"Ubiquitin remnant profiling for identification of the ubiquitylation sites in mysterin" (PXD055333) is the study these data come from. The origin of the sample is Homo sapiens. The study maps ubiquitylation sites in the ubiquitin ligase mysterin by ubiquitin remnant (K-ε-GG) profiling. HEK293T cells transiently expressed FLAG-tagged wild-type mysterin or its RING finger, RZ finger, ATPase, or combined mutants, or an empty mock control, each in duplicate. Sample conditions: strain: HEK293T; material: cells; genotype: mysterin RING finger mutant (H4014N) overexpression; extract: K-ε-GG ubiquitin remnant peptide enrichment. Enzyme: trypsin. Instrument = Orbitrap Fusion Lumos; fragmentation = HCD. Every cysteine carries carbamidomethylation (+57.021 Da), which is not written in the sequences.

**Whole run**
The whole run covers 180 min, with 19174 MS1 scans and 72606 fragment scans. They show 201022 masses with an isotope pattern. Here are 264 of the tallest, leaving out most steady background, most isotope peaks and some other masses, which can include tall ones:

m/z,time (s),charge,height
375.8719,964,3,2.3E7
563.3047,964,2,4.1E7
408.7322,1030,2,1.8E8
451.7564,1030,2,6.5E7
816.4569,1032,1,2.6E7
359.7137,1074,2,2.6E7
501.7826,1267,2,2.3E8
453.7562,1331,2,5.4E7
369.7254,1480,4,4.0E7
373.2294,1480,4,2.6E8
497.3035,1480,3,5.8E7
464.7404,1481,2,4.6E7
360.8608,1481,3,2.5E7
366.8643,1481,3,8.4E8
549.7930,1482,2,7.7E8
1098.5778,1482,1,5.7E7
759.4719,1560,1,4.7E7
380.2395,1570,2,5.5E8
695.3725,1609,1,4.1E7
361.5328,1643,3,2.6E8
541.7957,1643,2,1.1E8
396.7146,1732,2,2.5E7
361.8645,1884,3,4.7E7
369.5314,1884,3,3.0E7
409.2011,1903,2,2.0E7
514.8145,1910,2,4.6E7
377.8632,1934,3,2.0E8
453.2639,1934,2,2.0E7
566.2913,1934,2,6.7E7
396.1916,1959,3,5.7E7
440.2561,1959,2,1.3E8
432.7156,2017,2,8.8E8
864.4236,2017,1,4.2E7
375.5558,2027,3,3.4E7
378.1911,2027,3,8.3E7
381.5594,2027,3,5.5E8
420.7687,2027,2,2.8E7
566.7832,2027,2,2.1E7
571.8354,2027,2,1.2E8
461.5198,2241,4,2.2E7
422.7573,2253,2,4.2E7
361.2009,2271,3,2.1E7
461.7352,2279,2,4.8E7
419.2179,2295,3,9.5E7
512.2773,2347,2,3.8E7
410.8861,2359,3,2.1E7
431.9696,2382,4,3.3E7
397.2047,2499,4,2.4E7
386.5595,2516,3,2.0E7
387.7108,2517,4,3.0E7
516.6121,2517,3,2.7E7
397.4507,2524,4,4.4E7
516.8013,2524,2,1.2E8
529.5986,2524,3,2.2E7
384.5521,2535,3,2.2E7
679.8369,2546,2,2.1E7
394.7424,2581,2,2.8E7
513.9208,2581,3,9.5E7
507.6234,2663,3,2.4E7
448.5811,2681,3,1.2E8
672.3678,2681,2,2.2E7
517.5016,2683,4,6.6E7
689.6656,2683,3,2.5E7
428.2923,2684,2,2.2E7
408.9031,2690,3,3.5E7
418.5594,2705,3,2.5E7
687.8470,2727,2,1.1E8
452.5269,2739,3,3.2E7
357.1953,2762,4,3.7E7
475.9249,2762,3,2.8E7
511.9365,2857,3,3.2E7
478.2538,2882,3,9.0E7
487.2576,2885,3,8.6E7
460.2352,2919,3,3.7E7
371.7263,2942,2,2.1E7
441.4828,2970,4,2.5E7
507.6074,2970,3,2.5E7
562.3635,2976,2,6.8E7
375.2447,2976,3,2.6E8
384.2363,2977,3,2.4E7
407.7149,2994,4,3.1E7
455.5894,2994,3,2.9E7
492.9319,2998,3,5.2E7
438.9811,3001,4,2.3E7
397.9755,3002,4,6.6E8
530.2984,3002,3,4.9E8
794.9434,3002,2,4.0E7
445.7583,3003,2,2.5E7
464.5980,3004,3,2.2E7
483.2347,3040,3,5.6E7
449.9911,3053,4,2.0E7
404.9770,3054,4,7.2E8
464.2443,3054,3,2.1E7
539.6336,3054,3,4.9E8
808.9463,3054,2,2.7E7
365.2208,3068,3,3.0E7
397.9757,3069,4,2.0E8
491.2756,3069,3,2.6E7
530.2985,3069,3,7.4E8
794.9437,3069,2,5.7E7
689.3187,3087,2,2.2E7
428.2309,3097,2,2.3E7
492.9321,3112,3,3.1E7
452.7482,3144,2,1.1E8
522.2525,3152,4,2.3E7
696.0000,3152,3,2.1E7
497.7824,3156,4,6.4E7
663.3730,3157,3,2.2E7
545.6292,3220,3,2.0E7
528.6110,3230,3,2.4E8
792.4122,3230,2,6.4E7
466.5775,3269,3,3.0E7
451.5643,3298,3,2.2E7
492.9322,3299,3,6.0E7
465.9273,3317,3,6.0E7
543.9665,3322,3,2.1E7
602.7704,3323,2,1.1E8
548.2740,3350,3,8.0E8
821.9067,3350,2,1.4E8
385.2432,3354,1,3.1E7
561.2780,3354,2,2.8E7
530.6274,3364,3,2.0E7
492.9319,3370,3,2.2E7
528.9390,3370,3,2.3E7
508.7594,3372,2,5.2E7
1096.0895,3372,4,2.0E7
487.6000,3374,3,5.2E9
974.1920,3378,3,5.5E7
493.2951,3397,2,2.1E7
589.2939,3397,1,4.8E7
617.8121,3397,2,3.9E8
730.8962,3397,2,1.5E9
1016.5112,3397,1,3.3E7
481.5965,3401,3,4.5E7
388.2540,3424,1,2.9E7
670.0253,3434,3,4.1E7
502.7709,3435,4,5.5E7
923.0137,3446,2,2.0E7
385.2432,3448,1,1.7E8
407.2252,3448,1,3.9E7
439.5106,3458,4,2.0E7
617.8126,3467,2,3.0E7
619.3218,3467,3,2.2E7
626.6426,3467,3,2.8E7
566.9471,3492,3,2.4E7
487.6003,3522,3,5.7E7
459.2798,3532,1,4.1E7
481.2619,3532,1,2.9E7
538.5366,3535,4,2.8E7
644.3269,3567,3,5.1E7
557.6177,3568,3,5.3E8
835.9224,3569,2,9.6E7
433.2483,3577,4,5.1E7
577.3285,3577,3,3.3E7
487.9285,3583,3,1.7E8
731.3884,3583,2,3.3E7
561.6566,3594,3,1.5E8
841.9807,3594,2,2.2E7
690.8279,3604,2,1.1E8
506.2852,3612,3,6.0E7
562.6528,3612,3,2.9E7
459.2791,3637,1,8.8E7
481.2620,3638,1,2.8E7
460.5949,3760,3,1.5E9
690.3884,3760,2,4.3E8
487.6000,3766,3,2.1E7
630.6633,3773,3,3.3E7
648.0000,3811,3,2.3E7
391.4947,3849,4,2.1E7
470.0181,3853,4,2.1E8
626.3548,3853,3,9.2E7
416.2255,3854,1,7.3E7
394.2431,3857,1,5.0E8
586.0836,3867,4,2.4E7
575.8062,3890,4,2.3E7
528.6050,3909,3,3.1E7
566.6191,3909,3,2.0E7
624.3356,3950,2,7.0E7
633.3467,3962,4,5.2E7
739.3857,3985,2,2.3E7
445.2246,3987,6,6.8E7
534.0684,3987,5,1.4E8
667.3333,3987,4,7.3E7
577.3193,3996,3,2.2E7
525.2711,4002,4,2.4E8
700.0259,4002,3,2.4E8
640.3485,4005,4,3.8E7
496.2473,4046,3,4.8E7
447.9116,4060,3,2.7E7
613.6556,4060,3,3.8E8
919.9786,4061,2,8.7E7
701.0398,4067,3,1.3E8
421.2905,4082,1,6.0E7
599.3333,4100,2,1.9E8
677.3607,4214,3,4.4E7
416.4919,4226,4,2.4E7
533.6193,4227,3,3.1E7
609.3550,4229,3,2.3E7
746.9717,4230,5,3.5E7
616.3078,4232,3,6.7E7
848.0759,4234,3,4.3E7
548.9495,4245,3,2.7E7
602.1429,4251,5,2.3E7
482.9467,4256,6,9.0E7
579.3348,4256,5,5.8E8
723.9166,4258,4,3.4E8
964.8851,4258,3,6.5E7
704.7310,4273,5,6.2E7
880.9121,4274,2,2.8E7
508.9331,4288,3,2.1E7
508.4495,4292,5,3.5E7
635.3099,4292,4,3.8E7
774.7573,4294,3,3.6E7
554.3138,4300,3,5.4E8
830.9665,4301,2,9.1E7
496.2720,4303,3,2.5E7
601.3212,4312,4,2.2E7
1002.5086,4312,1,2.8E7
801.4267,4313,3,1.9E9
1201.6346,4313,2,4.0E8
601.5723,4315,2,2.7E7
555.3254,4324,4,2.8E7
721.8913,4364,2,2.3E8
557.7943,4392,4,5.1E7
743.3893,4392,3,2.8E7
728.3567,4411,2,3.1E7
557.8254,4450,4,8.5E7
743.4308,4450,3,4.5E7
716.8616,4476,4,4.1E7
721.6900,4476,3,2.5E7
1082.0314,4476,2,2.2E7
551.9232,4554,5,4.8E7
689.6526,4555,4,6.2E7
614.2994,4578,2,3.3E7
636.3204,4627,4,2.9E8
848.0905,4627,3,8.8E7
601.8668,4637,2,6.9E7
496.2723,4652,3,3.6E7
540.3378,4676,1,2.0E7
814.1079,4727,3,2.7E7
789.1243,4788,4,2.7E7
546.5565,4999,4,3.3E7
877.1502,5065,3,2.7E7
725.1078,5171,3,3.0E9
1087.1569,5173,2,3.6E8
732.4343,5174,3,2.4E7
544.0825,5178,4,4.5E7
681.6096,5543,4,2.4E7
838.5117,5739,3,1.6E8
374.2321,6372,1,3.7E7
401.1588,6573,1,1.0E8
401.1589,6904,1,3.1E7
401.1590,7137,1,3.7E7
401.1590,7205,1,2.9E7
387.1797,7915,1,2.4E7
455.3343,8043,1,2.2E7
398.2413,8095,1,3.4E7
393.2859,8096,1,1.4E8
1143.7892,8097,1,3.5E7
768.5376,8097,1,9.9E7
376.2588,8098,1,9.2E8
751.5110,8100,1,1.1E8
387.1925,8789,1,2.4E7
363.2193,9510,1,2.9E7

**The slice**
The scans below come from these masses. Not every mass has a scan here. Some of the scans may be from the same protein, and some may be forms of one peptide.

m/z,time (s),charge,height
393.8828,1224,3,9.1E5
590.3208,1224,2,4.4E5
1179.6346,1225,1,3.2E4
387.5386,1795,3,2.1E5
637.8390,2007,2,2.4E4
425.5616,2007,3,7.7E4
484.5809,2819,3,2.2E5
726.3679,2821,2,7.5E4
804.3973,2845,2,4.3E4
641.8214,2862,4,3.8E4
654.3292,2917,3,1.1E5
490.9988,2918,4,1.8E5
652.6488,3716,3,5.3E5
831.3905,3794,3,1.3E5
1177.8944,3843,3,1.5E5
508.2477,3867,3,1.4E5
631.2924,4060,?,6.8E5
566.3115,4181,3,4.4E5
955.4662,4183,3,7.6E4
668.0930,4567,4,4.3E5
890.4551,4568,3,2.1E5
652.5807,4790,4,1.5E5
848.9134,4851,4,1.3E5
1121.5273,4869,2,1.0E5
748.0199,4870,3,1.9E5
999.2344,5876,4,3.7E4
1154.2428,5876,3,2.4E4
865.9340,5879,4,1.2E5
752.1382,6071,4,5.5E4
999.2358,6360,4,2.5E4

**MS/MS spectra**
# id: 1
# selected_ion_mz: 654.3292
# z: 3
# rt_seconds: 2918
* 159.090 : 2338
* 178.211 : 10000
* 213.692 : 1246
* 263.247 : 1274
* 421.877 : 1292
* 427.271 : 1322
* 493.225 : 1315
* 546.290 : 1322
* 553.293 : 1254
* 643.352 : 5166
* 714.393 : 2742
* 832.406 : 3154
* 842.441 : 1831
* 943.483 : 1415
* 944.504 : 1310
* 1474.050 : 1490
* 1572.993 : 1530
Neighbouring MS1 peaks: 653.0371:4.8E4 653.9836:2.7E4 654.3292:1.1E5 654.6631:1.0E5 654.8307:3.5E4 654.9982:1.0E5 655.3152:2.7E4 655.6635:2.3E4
Ion assignments:
immonium W: 159.090
y3: 546.290
y4: 643.352
y5: 714.393
b8: 832.406
y6: 842.441
y7: 943.483
Top hit: KDSSSVVEWTQAPK(gg)ER (confidence 0.90)

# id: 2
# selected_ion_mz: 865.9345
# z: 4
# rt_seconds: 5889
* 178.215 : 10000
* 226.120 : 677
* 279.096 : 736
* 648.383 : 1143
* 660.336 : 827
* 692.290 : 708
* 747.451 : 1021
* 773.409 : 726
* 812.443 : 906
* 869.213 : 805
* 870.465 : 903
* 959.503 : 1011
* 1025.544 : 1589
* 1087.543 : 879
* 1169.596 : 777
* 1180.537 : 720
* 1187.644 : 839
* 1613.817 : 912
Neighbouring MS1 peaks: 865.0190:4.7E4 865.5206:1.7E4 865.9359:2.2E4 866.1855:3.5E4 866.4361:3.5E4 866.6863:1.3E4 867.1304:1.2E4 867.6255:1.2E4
Ion assignments:
b7: 648.383
y5: 660.336
b8: 747.451
y6: 773.409
y7: 959.503
b10: 1025.544
y8: 1087.543
y12: 1613.817
Top hit: GAHGIIVVYDVTDQESYANVK(gg)QWLQEIDR (confidence 0.90)

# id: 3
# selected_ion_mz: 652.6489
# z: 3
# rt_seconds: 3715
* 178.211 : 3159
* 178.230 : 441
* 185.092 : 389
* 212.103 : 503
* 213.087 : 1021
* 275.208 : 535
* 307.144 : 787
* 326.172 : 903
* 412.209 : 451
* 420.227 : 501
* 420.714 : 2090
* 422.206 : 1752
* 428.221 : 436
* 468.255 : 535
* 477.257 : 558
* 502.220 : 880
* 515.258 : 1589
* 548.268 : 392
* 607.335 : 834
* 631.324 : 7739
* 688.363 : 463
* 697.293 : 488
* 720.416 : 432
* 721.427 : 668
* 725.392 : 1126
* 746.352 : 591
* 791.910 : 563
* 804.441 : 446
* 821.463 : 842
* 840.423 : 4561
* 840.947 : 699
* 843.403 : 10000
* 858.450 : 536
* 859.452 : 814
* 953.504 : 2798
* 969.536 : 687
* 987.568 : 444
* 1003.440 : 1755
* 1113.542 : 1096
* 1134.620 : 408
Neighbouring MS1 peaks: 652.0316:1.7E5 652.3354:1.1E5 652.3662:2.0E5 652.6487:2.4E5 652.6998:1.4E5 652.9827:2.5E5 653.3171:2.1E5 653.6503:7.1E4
Ion assignments:
int. SP: 185.092
int. PN: 212.103
int. PD: 213.087
y2: 307.144
int. PLD: 326.172
y3: 420.227
b7^2: 420.714
y7^2: 422.206
b3: 428.221
b8-H2O^2: 468.255
b8^2: 477.257
y8^2: 502.220
b4: 515.258
b9-H2O^2: 548.268
y5: 631.324
int. PDPNLC: 697.293
b6: 725.392
y6: 746.352
b7: 840.423
y7: 843.403
b8: 953.504
y8: 1003.440
b9: 1113.542
Top hit: K(gg)GQSPLDLCPDPNLCK (confidence 0.99)

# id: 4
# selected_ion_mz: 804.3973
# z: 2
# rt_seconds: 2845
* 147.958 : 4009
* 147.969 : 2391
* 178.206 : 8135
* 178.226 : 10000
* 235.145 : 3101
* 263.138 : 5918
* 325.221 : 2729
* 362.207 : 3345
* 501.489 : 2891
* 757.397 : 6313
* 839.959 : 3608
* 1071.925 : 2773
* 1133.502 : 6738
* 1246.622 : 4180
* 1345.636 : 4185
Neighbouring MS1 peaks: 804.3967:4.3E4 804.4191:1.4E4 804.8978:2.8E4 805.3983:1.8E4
Ion assignments:
a2: 235.145
b2: 263.138
b3: 362.207
y5: 757.397
y8: 1133.502
y10: 1345.636
Top hit: YVVLCESPQDK(gg)R (confidence 0.90)

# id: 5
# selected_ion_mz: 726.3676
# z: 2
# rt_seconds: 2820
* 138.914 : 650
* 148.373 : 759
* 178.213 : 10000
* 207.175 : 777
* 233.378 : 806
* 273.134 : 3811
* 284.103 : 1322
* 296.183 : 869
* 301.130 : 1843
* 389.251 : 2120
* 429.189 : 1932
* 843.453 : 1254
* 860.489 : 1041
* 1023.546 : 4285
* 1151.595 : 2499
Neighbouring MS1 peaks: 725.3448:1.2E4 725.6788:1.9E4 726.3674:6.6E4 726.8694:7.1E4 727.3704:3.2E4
Ion assignments:
a2: 273.134
b2-NH3: 284.103
b2: 301.130
y2: 389.251
b3: 429.189
y6-NH3: 843.453
y6: 860.489
y7: 1023.546
Top hit: NWQYQETIK(gg)K (confidence 0.85) / NWQYQETIKK(gg) (confidence 0.05)

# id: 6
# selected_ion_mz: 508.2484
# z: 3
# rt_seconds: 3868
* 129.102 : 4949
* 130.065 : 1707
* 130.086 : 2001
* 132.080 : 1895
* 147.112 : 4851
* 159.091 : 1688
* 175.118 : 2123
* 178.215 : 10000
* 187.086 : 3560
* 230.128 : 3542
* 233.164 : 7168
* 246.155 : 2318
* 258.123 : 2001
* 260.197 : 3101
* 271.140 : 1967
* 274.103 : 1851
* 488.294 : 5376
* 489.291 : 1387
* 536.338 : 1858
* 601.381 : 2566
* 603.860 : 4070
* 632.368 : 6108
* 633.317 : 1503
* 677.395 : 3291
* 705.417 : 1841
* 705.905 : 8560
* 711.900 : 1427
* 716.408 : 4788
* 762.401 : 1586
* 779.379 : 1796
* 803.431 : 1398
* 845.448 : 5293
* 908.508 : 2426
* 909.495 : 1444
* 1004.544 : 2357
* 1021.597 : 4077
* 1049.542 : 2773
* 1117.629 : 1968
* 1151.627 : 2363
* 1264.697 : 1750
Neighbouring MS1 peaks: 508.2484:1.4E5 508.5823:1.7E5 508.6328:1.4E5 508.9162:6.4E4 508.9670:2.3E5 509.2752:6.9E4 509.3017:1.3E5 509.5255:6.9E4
Ion assignments:
immonium W: 159.091
y1: 175.118
a2: 230.128
y2: 246.155
b2: 258.123
int. TDG: 274.103
y3: 488.294
y4: 601.381
y10^2: 633.317
y5: 716.408
y6: 845.448
y8: 1049.542
Top hit: AWTDGFEDIK(gg)AR (confidence 0.99)

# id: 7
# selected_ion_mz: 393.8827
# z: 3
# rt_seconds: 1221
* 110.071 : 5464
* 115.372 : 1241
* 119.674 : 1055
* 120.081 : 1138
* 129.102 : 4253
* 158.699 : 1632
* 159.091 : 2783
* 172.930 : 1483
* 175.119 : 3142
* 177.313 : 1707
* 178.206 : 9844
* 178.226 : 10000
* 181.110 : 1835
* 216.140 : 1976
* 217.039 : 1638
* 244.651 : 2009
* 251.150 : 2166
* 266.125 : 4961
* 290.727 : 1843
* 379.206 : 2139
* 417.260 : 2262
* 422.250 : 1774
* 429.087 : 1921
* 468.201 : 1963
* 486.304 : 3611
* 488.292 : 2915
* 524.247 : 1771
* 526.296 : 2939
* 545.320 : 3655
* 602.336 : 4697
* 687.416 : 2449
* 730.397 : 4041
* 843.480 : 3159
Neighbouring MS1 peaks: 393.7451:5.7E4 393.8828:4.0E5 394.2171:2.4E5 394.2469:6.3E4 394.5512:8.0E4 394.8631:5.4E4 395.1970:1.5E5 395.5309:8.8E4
Ion assignments:
immonium H: 110.071
y1: 175.119
y3^2: 244.651
int. GAH: 266.125
y2: 417.260
y7^2: 422.250
y3: 488.292
y9^2: 526.296
y4: 545.320
y5: 602.336
y6: 730.397
y7: 843.480
Top hit: AGAHLQGGAK(gg)R (confidence 0.99)

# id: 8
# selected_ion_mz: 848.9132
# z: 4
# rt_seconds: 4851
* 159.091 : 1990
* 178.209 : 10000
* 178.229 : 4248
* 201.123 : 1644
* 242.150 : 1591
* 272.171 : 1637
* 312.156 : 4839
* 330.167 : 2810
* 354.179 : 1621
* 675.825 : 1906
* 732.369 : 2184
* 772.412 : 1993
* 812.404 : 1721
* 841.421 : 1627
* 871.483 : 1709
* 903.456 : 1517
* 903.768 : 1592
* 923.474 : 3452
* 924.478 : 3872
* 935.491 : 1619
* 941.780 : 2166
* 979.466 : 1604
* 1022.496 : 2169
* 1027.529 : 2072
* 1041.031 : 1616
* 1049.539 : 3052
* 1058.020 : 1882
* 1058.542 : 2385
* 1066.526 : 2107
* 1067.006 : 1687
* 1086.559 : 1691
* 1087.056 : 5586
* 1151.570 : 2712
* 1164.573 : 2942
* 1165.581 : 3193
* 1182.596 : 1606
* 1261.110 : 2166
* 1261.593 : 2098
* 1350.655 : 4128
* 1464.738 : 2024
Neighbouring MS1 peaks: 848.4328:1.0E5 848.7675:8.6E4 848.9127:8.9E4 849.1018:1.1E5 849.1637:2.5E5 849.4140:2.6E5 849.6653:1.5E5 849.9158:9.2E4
Ion assignments:
immonium W: 159.091
b2: 201.123
b3-H2O: 312.156
b3: 330.167
y10^2: 675.825
y11^2: 732.369
y7: 935.491
y8: 1049.539
y9: 1164.573
y9 13C: 1165.581
y22^2: 1261.110
y10: 1350.655
Top hit: VTEIQDWSASSPHSAAYVLWDNGAK(gg)NLYR (confidence 0.90)

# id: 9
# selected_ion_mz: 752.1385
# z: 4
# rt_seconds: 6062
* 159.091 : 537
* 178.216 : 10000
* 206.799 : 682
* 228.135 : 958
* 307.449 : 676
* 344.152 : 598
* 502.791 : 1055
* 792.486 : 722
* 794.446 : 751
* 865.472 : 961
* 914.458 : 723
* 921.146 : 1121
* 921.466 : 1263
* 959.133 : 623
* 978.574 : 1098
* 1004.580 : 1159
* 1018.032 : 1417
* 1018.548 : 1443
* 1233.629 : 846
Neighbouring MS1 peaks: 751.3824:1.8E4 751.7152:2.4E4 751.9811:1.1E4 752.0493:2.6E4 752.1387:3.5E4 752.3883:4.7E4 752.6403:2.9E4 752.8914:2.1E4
Ion assignments:
immonium W: 159.091
b2: 228.135
y7: 794.446
y8: 865.472
y9: 978.574
y17^2: 1018.032
Top hit: VQQWDSQVTMGHLFQK(gg)LASQLGVYK (confidence 0.60)

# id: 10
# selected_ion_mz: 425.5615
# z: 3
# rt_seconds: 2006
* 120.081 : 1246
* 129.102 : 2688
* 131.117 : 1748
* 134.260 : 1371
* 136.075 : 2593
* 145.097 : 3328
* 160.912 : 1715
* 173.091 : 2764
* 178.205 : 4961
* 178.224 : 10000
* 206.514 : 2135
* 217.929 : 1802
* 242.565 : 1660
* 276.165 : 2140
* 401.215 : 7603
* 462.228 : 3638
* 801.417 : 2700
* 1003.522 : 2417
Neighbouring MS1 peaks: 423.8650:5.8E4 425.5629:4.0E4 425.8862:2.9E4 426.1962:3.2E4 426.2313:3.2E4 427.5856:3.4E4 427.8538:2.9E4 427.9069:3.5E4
Ion assignments:
a2: 145.097
b2: 173.091
y2: 276.165
y6^2: 401.215
y4: 462.228
y6: 801.417
Top hit: TAVTTPK(gg)GETR (confidence 0.99)

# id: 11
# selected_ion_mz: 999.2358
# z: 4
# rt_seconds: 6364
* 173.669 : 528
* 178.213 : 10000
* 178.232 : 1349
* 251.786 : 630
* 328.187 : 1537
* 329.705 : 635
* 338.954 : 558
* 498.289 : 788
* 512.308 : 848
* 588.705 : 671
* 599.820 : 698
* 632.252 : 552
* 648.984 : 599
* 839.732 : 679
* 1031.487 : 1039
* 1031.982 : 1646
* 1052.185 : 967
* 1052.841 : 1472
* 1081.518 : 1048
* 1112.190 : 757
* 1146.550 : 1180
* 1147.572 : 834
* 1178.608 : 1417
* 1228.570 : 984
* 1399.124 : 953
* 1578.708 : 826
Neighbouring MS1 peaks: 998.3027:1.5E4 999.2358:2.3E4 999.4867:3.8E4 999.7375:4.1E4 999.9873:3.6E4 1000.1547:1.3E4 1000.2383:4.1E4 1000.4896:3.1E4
Ion assignments:
b3: 328.187
b5: 498.289
y11^2: 599.820
y17^2: 1031.487
y17^2 13C: 1031.982
y26^3: 1052.185
y19^2: 1146.550
y23^2: 1399.124
Top hit: VDIVAINDPFIDLNYMVYM(ox)FQYDSTHGKFHGTVK (confidence 0.45) / VDIVAINDPFIDLNYM(ox)VYMFQYDSTHGKFHGTVK (confidence 0.15)

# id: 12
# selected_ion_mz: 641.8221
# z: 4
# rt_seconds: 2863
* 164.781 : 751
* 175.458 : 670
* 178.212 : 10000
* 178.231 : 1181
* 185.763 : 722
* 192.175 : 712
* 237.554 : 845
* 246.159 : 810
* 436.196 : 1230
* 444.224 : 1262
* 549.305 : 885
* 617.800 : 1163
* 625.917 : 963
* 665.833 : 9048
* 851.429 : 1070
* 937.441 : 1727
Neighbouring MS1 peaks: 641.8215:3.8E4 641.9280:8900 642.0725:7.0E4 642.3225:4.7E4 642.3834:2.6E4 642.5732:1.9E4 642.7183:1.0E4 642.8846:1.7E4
Ion assignments:
y3: 436.196
y11^3: 444.224
b11^2: 617.800
y11^2: 665.833
y13^2: 851.429
y15^2: 937.441
Top hit: GVHGLVQGDEK(gg)PSTRPLQDTCR (confidence 0.60)

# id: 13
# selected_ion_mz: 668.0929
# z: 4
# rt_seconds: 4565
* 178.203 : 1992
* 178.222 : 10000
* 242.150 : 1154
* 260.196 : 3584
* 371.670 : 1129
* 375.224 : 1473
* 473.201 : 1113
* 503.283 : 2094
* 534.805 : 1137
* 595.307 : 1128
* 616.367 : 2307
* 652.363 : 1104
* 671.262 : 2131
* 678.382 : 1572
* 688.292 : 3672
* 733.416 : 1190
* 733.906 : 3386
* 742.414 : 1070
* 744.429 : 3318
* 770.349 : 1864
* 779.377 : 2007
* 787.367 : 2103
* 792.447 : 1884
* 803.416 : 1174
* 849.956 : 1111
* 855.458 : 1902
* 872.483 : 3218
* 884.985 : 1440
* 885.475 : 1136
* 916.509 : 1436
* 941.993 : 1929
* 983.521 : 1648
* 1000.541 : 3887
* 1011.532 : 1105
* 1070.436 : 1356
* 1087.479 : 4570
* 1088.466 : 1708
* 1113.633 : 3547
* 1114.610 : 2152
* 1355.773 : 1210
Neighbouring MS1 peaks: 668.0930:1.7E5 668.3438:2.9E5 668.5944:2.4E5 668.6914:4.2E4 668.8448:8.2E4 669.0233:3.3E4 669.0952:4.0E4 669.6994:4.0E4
Ion assignments:
int. LQ: 242.150
y2: 260.196
y3: 375.224
b4: 473.201
y4: 503.283
y5: 616.367
b6-NH3: 671.262
y10^2: 678.382
b6: 688.292
y11-H2O^2: 733.416
y11-NH3^2: 733.906
y11^2: 742.414
y6: 744.429
b13-NH3^2: 770.349
b7: 787.367
y7-NH3: 855.458
y7: 872.483
y14^2: 884.985
y15^2: 941.993
y8-NH3: 983.521
y8: 1000.541
b10-NH3: 1070.436
b10: 1087.479
y9: 1113.633
y10: 1355.773
Top hit: DKDNTNVNADVQK(gg)LQQQLQDIK (confidence 0.98)

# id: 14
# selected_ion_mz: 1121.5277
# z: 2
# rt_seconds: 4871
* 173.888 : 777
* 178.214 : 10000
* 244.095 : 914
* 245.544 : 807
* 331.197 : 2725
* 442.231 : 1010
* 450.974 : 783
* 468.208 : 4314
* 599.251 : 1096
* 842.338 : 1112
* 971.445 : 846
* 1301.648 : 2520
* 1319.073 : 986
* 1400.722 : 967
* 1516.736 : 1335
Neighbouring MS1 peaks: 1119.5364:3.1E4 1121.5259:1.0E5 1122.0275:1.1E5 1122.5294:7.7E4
Ion assignments:
int. QD: 244.095
y3: 331.197
y4-H2O: 442.231
b4: 468.208
b5: 599.251
b7: 842.338
y11: 1301.648
y12: 1400.722
Top hit: (pyro)-QLQDMQDVGK(gg)VDAAWEPSK (confidence 0.90)

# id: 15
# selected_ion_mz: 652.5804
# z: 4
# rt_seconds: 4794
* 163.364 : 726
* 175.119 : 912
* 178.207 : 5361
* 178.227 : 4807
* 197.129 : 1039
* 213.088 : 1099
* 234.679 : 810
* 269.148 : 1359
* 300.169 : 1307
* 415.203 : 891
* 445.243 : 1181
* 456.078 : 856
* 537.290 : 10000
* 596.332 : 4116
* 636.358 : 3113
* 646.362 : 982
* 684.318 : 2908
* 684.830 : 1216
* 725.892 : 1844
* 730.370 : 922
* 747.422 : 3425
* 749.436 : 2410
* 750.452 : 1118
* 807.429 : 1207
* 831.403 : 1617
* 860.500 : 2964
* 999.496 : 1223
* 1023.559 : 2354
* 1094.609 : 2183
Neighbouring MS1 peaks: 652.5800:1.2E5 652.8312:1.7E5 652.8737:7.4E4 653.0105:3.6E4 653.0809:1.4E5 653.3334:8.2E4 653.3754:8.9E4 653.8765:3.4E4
Ion assignments:
y1: 175.119
y5^2: 269.148
b2: 300.169
y5: 537.290
y6: 636.358
y13^2: 725.892
y7: 749.436
y14^2: 807.429
b7: 831.403
Top hit: LWDPVGYYYSDGSLK(gg)IVPGHAR (confidence 0.90)

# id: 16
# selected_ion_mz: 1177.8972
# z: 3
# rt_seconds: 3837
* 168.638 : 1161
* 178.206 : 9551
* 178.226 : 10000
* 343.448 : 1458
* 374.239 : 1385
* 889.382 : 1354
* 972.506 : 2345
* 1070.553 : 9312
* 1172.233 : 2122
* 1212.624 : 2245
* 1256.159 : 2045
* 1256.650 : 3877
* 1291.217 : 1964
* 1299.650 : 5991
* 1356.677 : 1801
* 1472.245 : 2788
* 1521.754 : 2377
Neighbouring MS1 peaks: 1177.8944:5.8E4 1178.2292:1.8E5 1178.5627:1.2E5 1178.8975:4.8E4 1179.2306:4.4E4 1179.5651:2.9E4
Ion assignments:
y3: 374.239
y16^2: 972.506
y18^2: 1070.553
parent-NH3^3: 1172.233
y21^2: 1212.624
y22^2: 1256.159
y22^2 13C: 1256.650
y23^2: 1299.650
y27^2: 1521.754
Top hit: SSEDATDDISSGNIPVLQK(gg)DKDNTNVNADVQK (confidence 0.30) / SSEDATDDISSGNIPVLQKDK(gg)DNTNVNADVQK (confidence 0.25)

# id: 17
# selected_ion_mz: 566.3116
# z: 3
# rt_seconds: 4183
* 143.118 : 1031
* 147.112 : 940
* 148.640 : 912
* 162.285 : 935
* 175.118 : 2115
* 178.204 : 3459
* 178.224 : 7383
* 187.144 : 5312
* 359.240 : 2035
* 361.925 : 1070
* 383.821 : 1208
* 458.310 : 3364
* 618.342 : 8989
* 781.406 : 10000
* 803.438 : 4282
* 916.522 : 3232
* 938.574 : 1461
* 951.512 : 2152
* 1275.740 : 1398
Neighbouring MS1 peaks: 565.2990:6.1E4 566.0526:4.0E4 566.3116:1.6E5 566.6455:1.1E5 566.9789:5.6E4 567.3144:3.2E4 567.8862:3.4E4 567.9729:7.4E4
Ion assignments:
y1: 175.118
y3: 359.240
y4: 458.310
y5: 618.342
y6: 781.406
b6: 803.438
b7: 916.522
y8: 951.512
Top hit: LK(gg)VYQGLYCVAIR (confidence 0.99)

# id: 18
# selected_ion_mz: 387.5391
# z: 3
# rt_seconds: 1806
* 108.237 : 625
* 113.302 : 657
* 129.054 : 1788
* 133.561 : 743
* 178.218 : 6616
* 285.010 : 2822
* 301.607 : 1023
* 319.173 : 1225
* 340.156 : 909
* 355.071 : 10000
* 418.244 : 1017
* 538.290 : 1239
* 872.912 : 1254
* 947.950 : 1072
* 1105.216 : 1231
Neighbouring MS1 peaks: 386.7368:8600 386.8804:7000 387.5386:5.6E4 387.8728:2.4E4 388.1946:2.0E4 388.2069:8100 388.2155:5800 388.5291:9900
Ion assignments:
y3: 319.173
y4: 418.244
Top hit: EK(gg)VSGQVGSR (confidence 0.60)

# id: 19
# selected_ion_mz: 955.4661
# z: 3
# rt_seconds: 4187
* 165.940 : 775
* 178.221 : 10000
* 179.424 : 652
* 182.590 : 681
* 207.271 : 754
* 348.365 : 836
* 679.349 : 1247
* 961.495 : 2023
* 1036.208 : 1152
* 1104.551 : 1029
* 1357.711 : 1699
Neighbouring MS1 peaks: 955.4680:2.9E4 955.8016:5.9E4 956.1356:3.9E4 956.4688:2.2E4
Ion assignments:
y12^2: 679.349
y18^2: 961.495
y9: 1104.551
y12: 1357.711
Top hit: SQGGGDGVSPTPPEGLAPGVEAGK(gg)GLEMR (confidence 0.60)

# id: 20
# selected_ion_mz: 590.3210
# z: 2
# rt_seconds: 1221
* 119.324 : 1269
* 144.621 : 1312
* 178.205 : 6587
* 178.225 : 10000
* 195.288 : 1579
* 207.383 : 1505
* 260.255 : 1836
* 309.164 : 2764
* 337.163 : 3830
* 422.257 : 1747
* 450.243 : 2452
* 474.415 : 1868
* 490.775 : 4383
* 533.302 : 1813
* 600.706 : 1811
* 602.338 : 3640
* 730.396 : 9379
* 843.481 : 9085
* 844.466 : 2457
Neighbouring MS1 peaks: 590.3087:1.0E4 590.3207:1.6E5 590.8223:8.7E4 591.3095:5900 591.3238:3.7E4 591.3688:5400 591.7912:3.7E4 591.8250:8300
The same neutral mass as scan 7, in a different charge state and at about the same time. The peaks in common include that scan's y5, y6 and y7.
Ion assignments:
b7-H2O^2: 309.164
b4: 337.163
b5: 450.243
y8^2: 490.775
y5: 602.338
y6: 730.396
y7: 843.481
Top hit: AGAHLQGGAK(gg)R (confidence 0.90)

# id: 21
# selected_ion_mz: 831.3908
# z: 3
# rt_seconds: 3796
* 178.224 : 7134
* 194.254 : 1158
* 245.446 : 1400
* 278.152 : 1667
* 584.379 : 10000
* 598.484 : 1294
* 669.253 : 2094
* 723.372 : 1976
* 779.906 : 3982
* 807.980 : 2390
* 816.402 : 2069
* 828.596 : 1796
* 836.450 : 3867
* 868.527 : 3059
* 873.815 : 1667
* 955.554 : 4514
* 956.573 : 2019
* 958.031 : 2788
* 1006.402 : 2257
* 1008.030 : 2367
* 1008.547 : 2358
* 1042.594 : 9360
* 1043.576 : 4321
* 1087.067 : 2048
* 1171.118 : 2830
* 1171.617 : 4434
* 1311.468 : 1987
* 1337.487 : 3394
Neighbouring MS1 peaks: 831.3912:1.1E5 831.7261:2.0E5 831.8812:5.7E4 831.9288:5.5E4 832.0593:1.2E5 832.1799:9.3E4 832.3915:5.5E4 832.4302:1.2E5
Ion assignments:
y5: 584.379
b12^2: 669.253
y8: 868.527
y9: 955.554
b9: 1006.402
y10: 1042.594
b12: 1337.487
Top hit: CGGK(gg)SSEDATDDISSGNIPVLQK (confidence 0.90)

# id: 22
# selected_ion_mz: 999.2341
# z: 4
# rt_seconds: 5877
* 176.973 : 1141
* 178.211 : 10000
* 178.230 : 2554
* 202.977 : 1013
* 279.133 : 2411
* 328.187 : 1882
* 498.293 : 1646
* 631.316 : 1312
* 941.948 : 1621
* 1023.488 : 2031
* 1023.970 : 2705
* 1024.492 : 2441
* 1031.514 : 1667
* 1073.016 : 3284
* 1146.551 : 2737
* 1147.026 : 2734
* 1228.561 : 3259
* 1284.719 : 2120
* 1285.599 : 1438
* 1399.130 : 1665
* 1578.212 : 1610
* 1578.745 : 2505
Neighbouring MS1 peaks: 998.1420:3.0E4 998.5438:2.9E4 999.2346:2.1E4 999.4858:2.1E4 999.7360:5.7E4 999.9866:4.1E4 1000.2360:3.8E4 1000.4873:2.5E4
Ion assignments:
b3: 328.187
b5: 498.293
y16^2: 941.948
y17^2: 1023.488
y18^2: 1073.016
y19^2: 1146.551
y23^2: 1399.130
Top hit: VDIVAINDPFIDLNYM(ox)VYMFQYDSTHGKFHGTVK (confidence 0.60)

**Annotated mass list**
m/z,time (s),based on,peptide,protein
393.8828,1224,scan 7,AGAHLQGGAK(gg)R,GAPDH
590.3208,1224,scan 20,AGAHLQGGAK(gg)R,GAPDH
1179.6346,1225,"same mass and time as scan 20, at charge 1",AGAHLQGGAK(gg)R,GAPDH
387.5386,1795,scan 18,EK(gg)VSGQVGSR (uncertain),"MIB1, if the peptide is right"
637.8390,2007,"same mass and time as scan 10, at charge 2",TAVTTPK(gg)GETR,ABR
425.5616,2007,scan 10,TAVTTPK(gg)GETR,ABR
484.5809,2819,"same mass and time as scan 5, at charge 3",NWQYQETIK(gg)K (site uncertain),PSMD6
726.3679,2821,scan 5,NWQYQETIK(gg)K (site uncertain),PSMD6
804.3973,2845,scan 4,YVVLCESPQDK(gg)R,TBC1D15
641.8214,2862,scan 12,GVHGLVQGDEK(gg)PSTRPLQDTCR (uncertain),"ESPNL, if the peptide is right"
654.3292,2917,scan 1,KDSSSVVEWTQAPK(gg)ER,TBC1D15
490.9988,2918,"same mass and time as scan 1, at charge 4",KDSSSVVEWTQAPK(gg)ER,TBC1D15
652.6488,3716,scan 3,K(gg)GQSPLDLCPDPNLCK,MIB1
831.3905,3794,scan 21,CGGK(gg)SSEDATDDISSGNIPVLQK,MIB1
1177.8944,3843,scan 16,SSEDATDDISSGNIPVLQK(gg)DKDNTNVNADVQK (only a guess),"MIB1, if the peptide is right"
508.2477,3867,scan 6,AWTDGFEDIK(gg)AR,ESPNL
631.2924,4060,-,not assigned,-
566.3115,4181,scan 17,LK(gg)VYQGLYCVAIR,PSMD6
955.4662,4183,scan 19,SQGGGDGVSPTPPEGLAPGVEAGK(gg)GLEMR (uncertain),"ABR, if the peptide is right"
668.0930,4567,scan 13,DKDNTNVNADVQK(gg)LQQQLQDIK,MIB1
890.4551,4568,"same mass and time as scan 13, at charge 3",DKDNTNVNADVQK(gg)LQQQLQDIK,MIB1
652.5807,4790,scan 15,LWDPVGYYYSDGSLK(gg)IVPGHAR,SEMA4C
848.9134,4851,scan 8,VTEIQDWSASSPHSAAYVLWDNGAK(gg)NLYR,MIB1
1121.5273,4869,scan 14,(pyro)-QLQDMQDVGK(gg)VDAAWEPSK,MIB1
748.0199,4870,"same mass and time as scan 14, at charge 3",(pyro)-QLQDMQDVGK(gg)VDAAWEPSK,MIB1
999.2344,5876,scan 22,VDIVAINDPFIDLNYM(ox)VYMFQYDSTHGKFHGTVK (uncertain),"GAPDH, if the peptide is right"
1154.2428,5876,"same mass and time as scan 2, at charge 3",GAHGIIVVYDVTDQESYANVK(gg)QWLQEIDR,RAB1B
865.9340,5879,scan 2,GAHGIIVVYDVTDQESYANVK(gg)QWLQEIDR,RAB1B
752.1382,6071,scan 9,VQQWDSQVTMGHLFQK(gg)LASQLGVYK (uncertain),"ABR, if the peptide is right"
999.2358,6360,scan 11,VDIVAINDPFIDLNYMVYM(ox)FQYDSTHGKFHGTVK (only a guess),"GAPDH, if the peptide is right"

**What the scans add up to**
- Scans 1 and 4: 2 peptides of TBC1 domain family member 15 (TBC1D15, Q8TC07). These scans cover residues 68-83 and 180-191 of its 691 residues.
- Scans 3, 8, 13, 14 and 21: 5 peptides of E3 ubiquitin-protein ligase MIB1 (MIB1, Q86YT6). These scans cover residues 178-206, 717-735, 772-787 and 914-958 of its 1006 residues. Scans 16 and 18 may belong here too.
- Scans 5 and 17: 2 peptides of 26S proteasome non-ATPase regulatory subunit 6 (PSMD6, Q15008). These scans cover residues 180-192 and 363-372 of its 389 residues.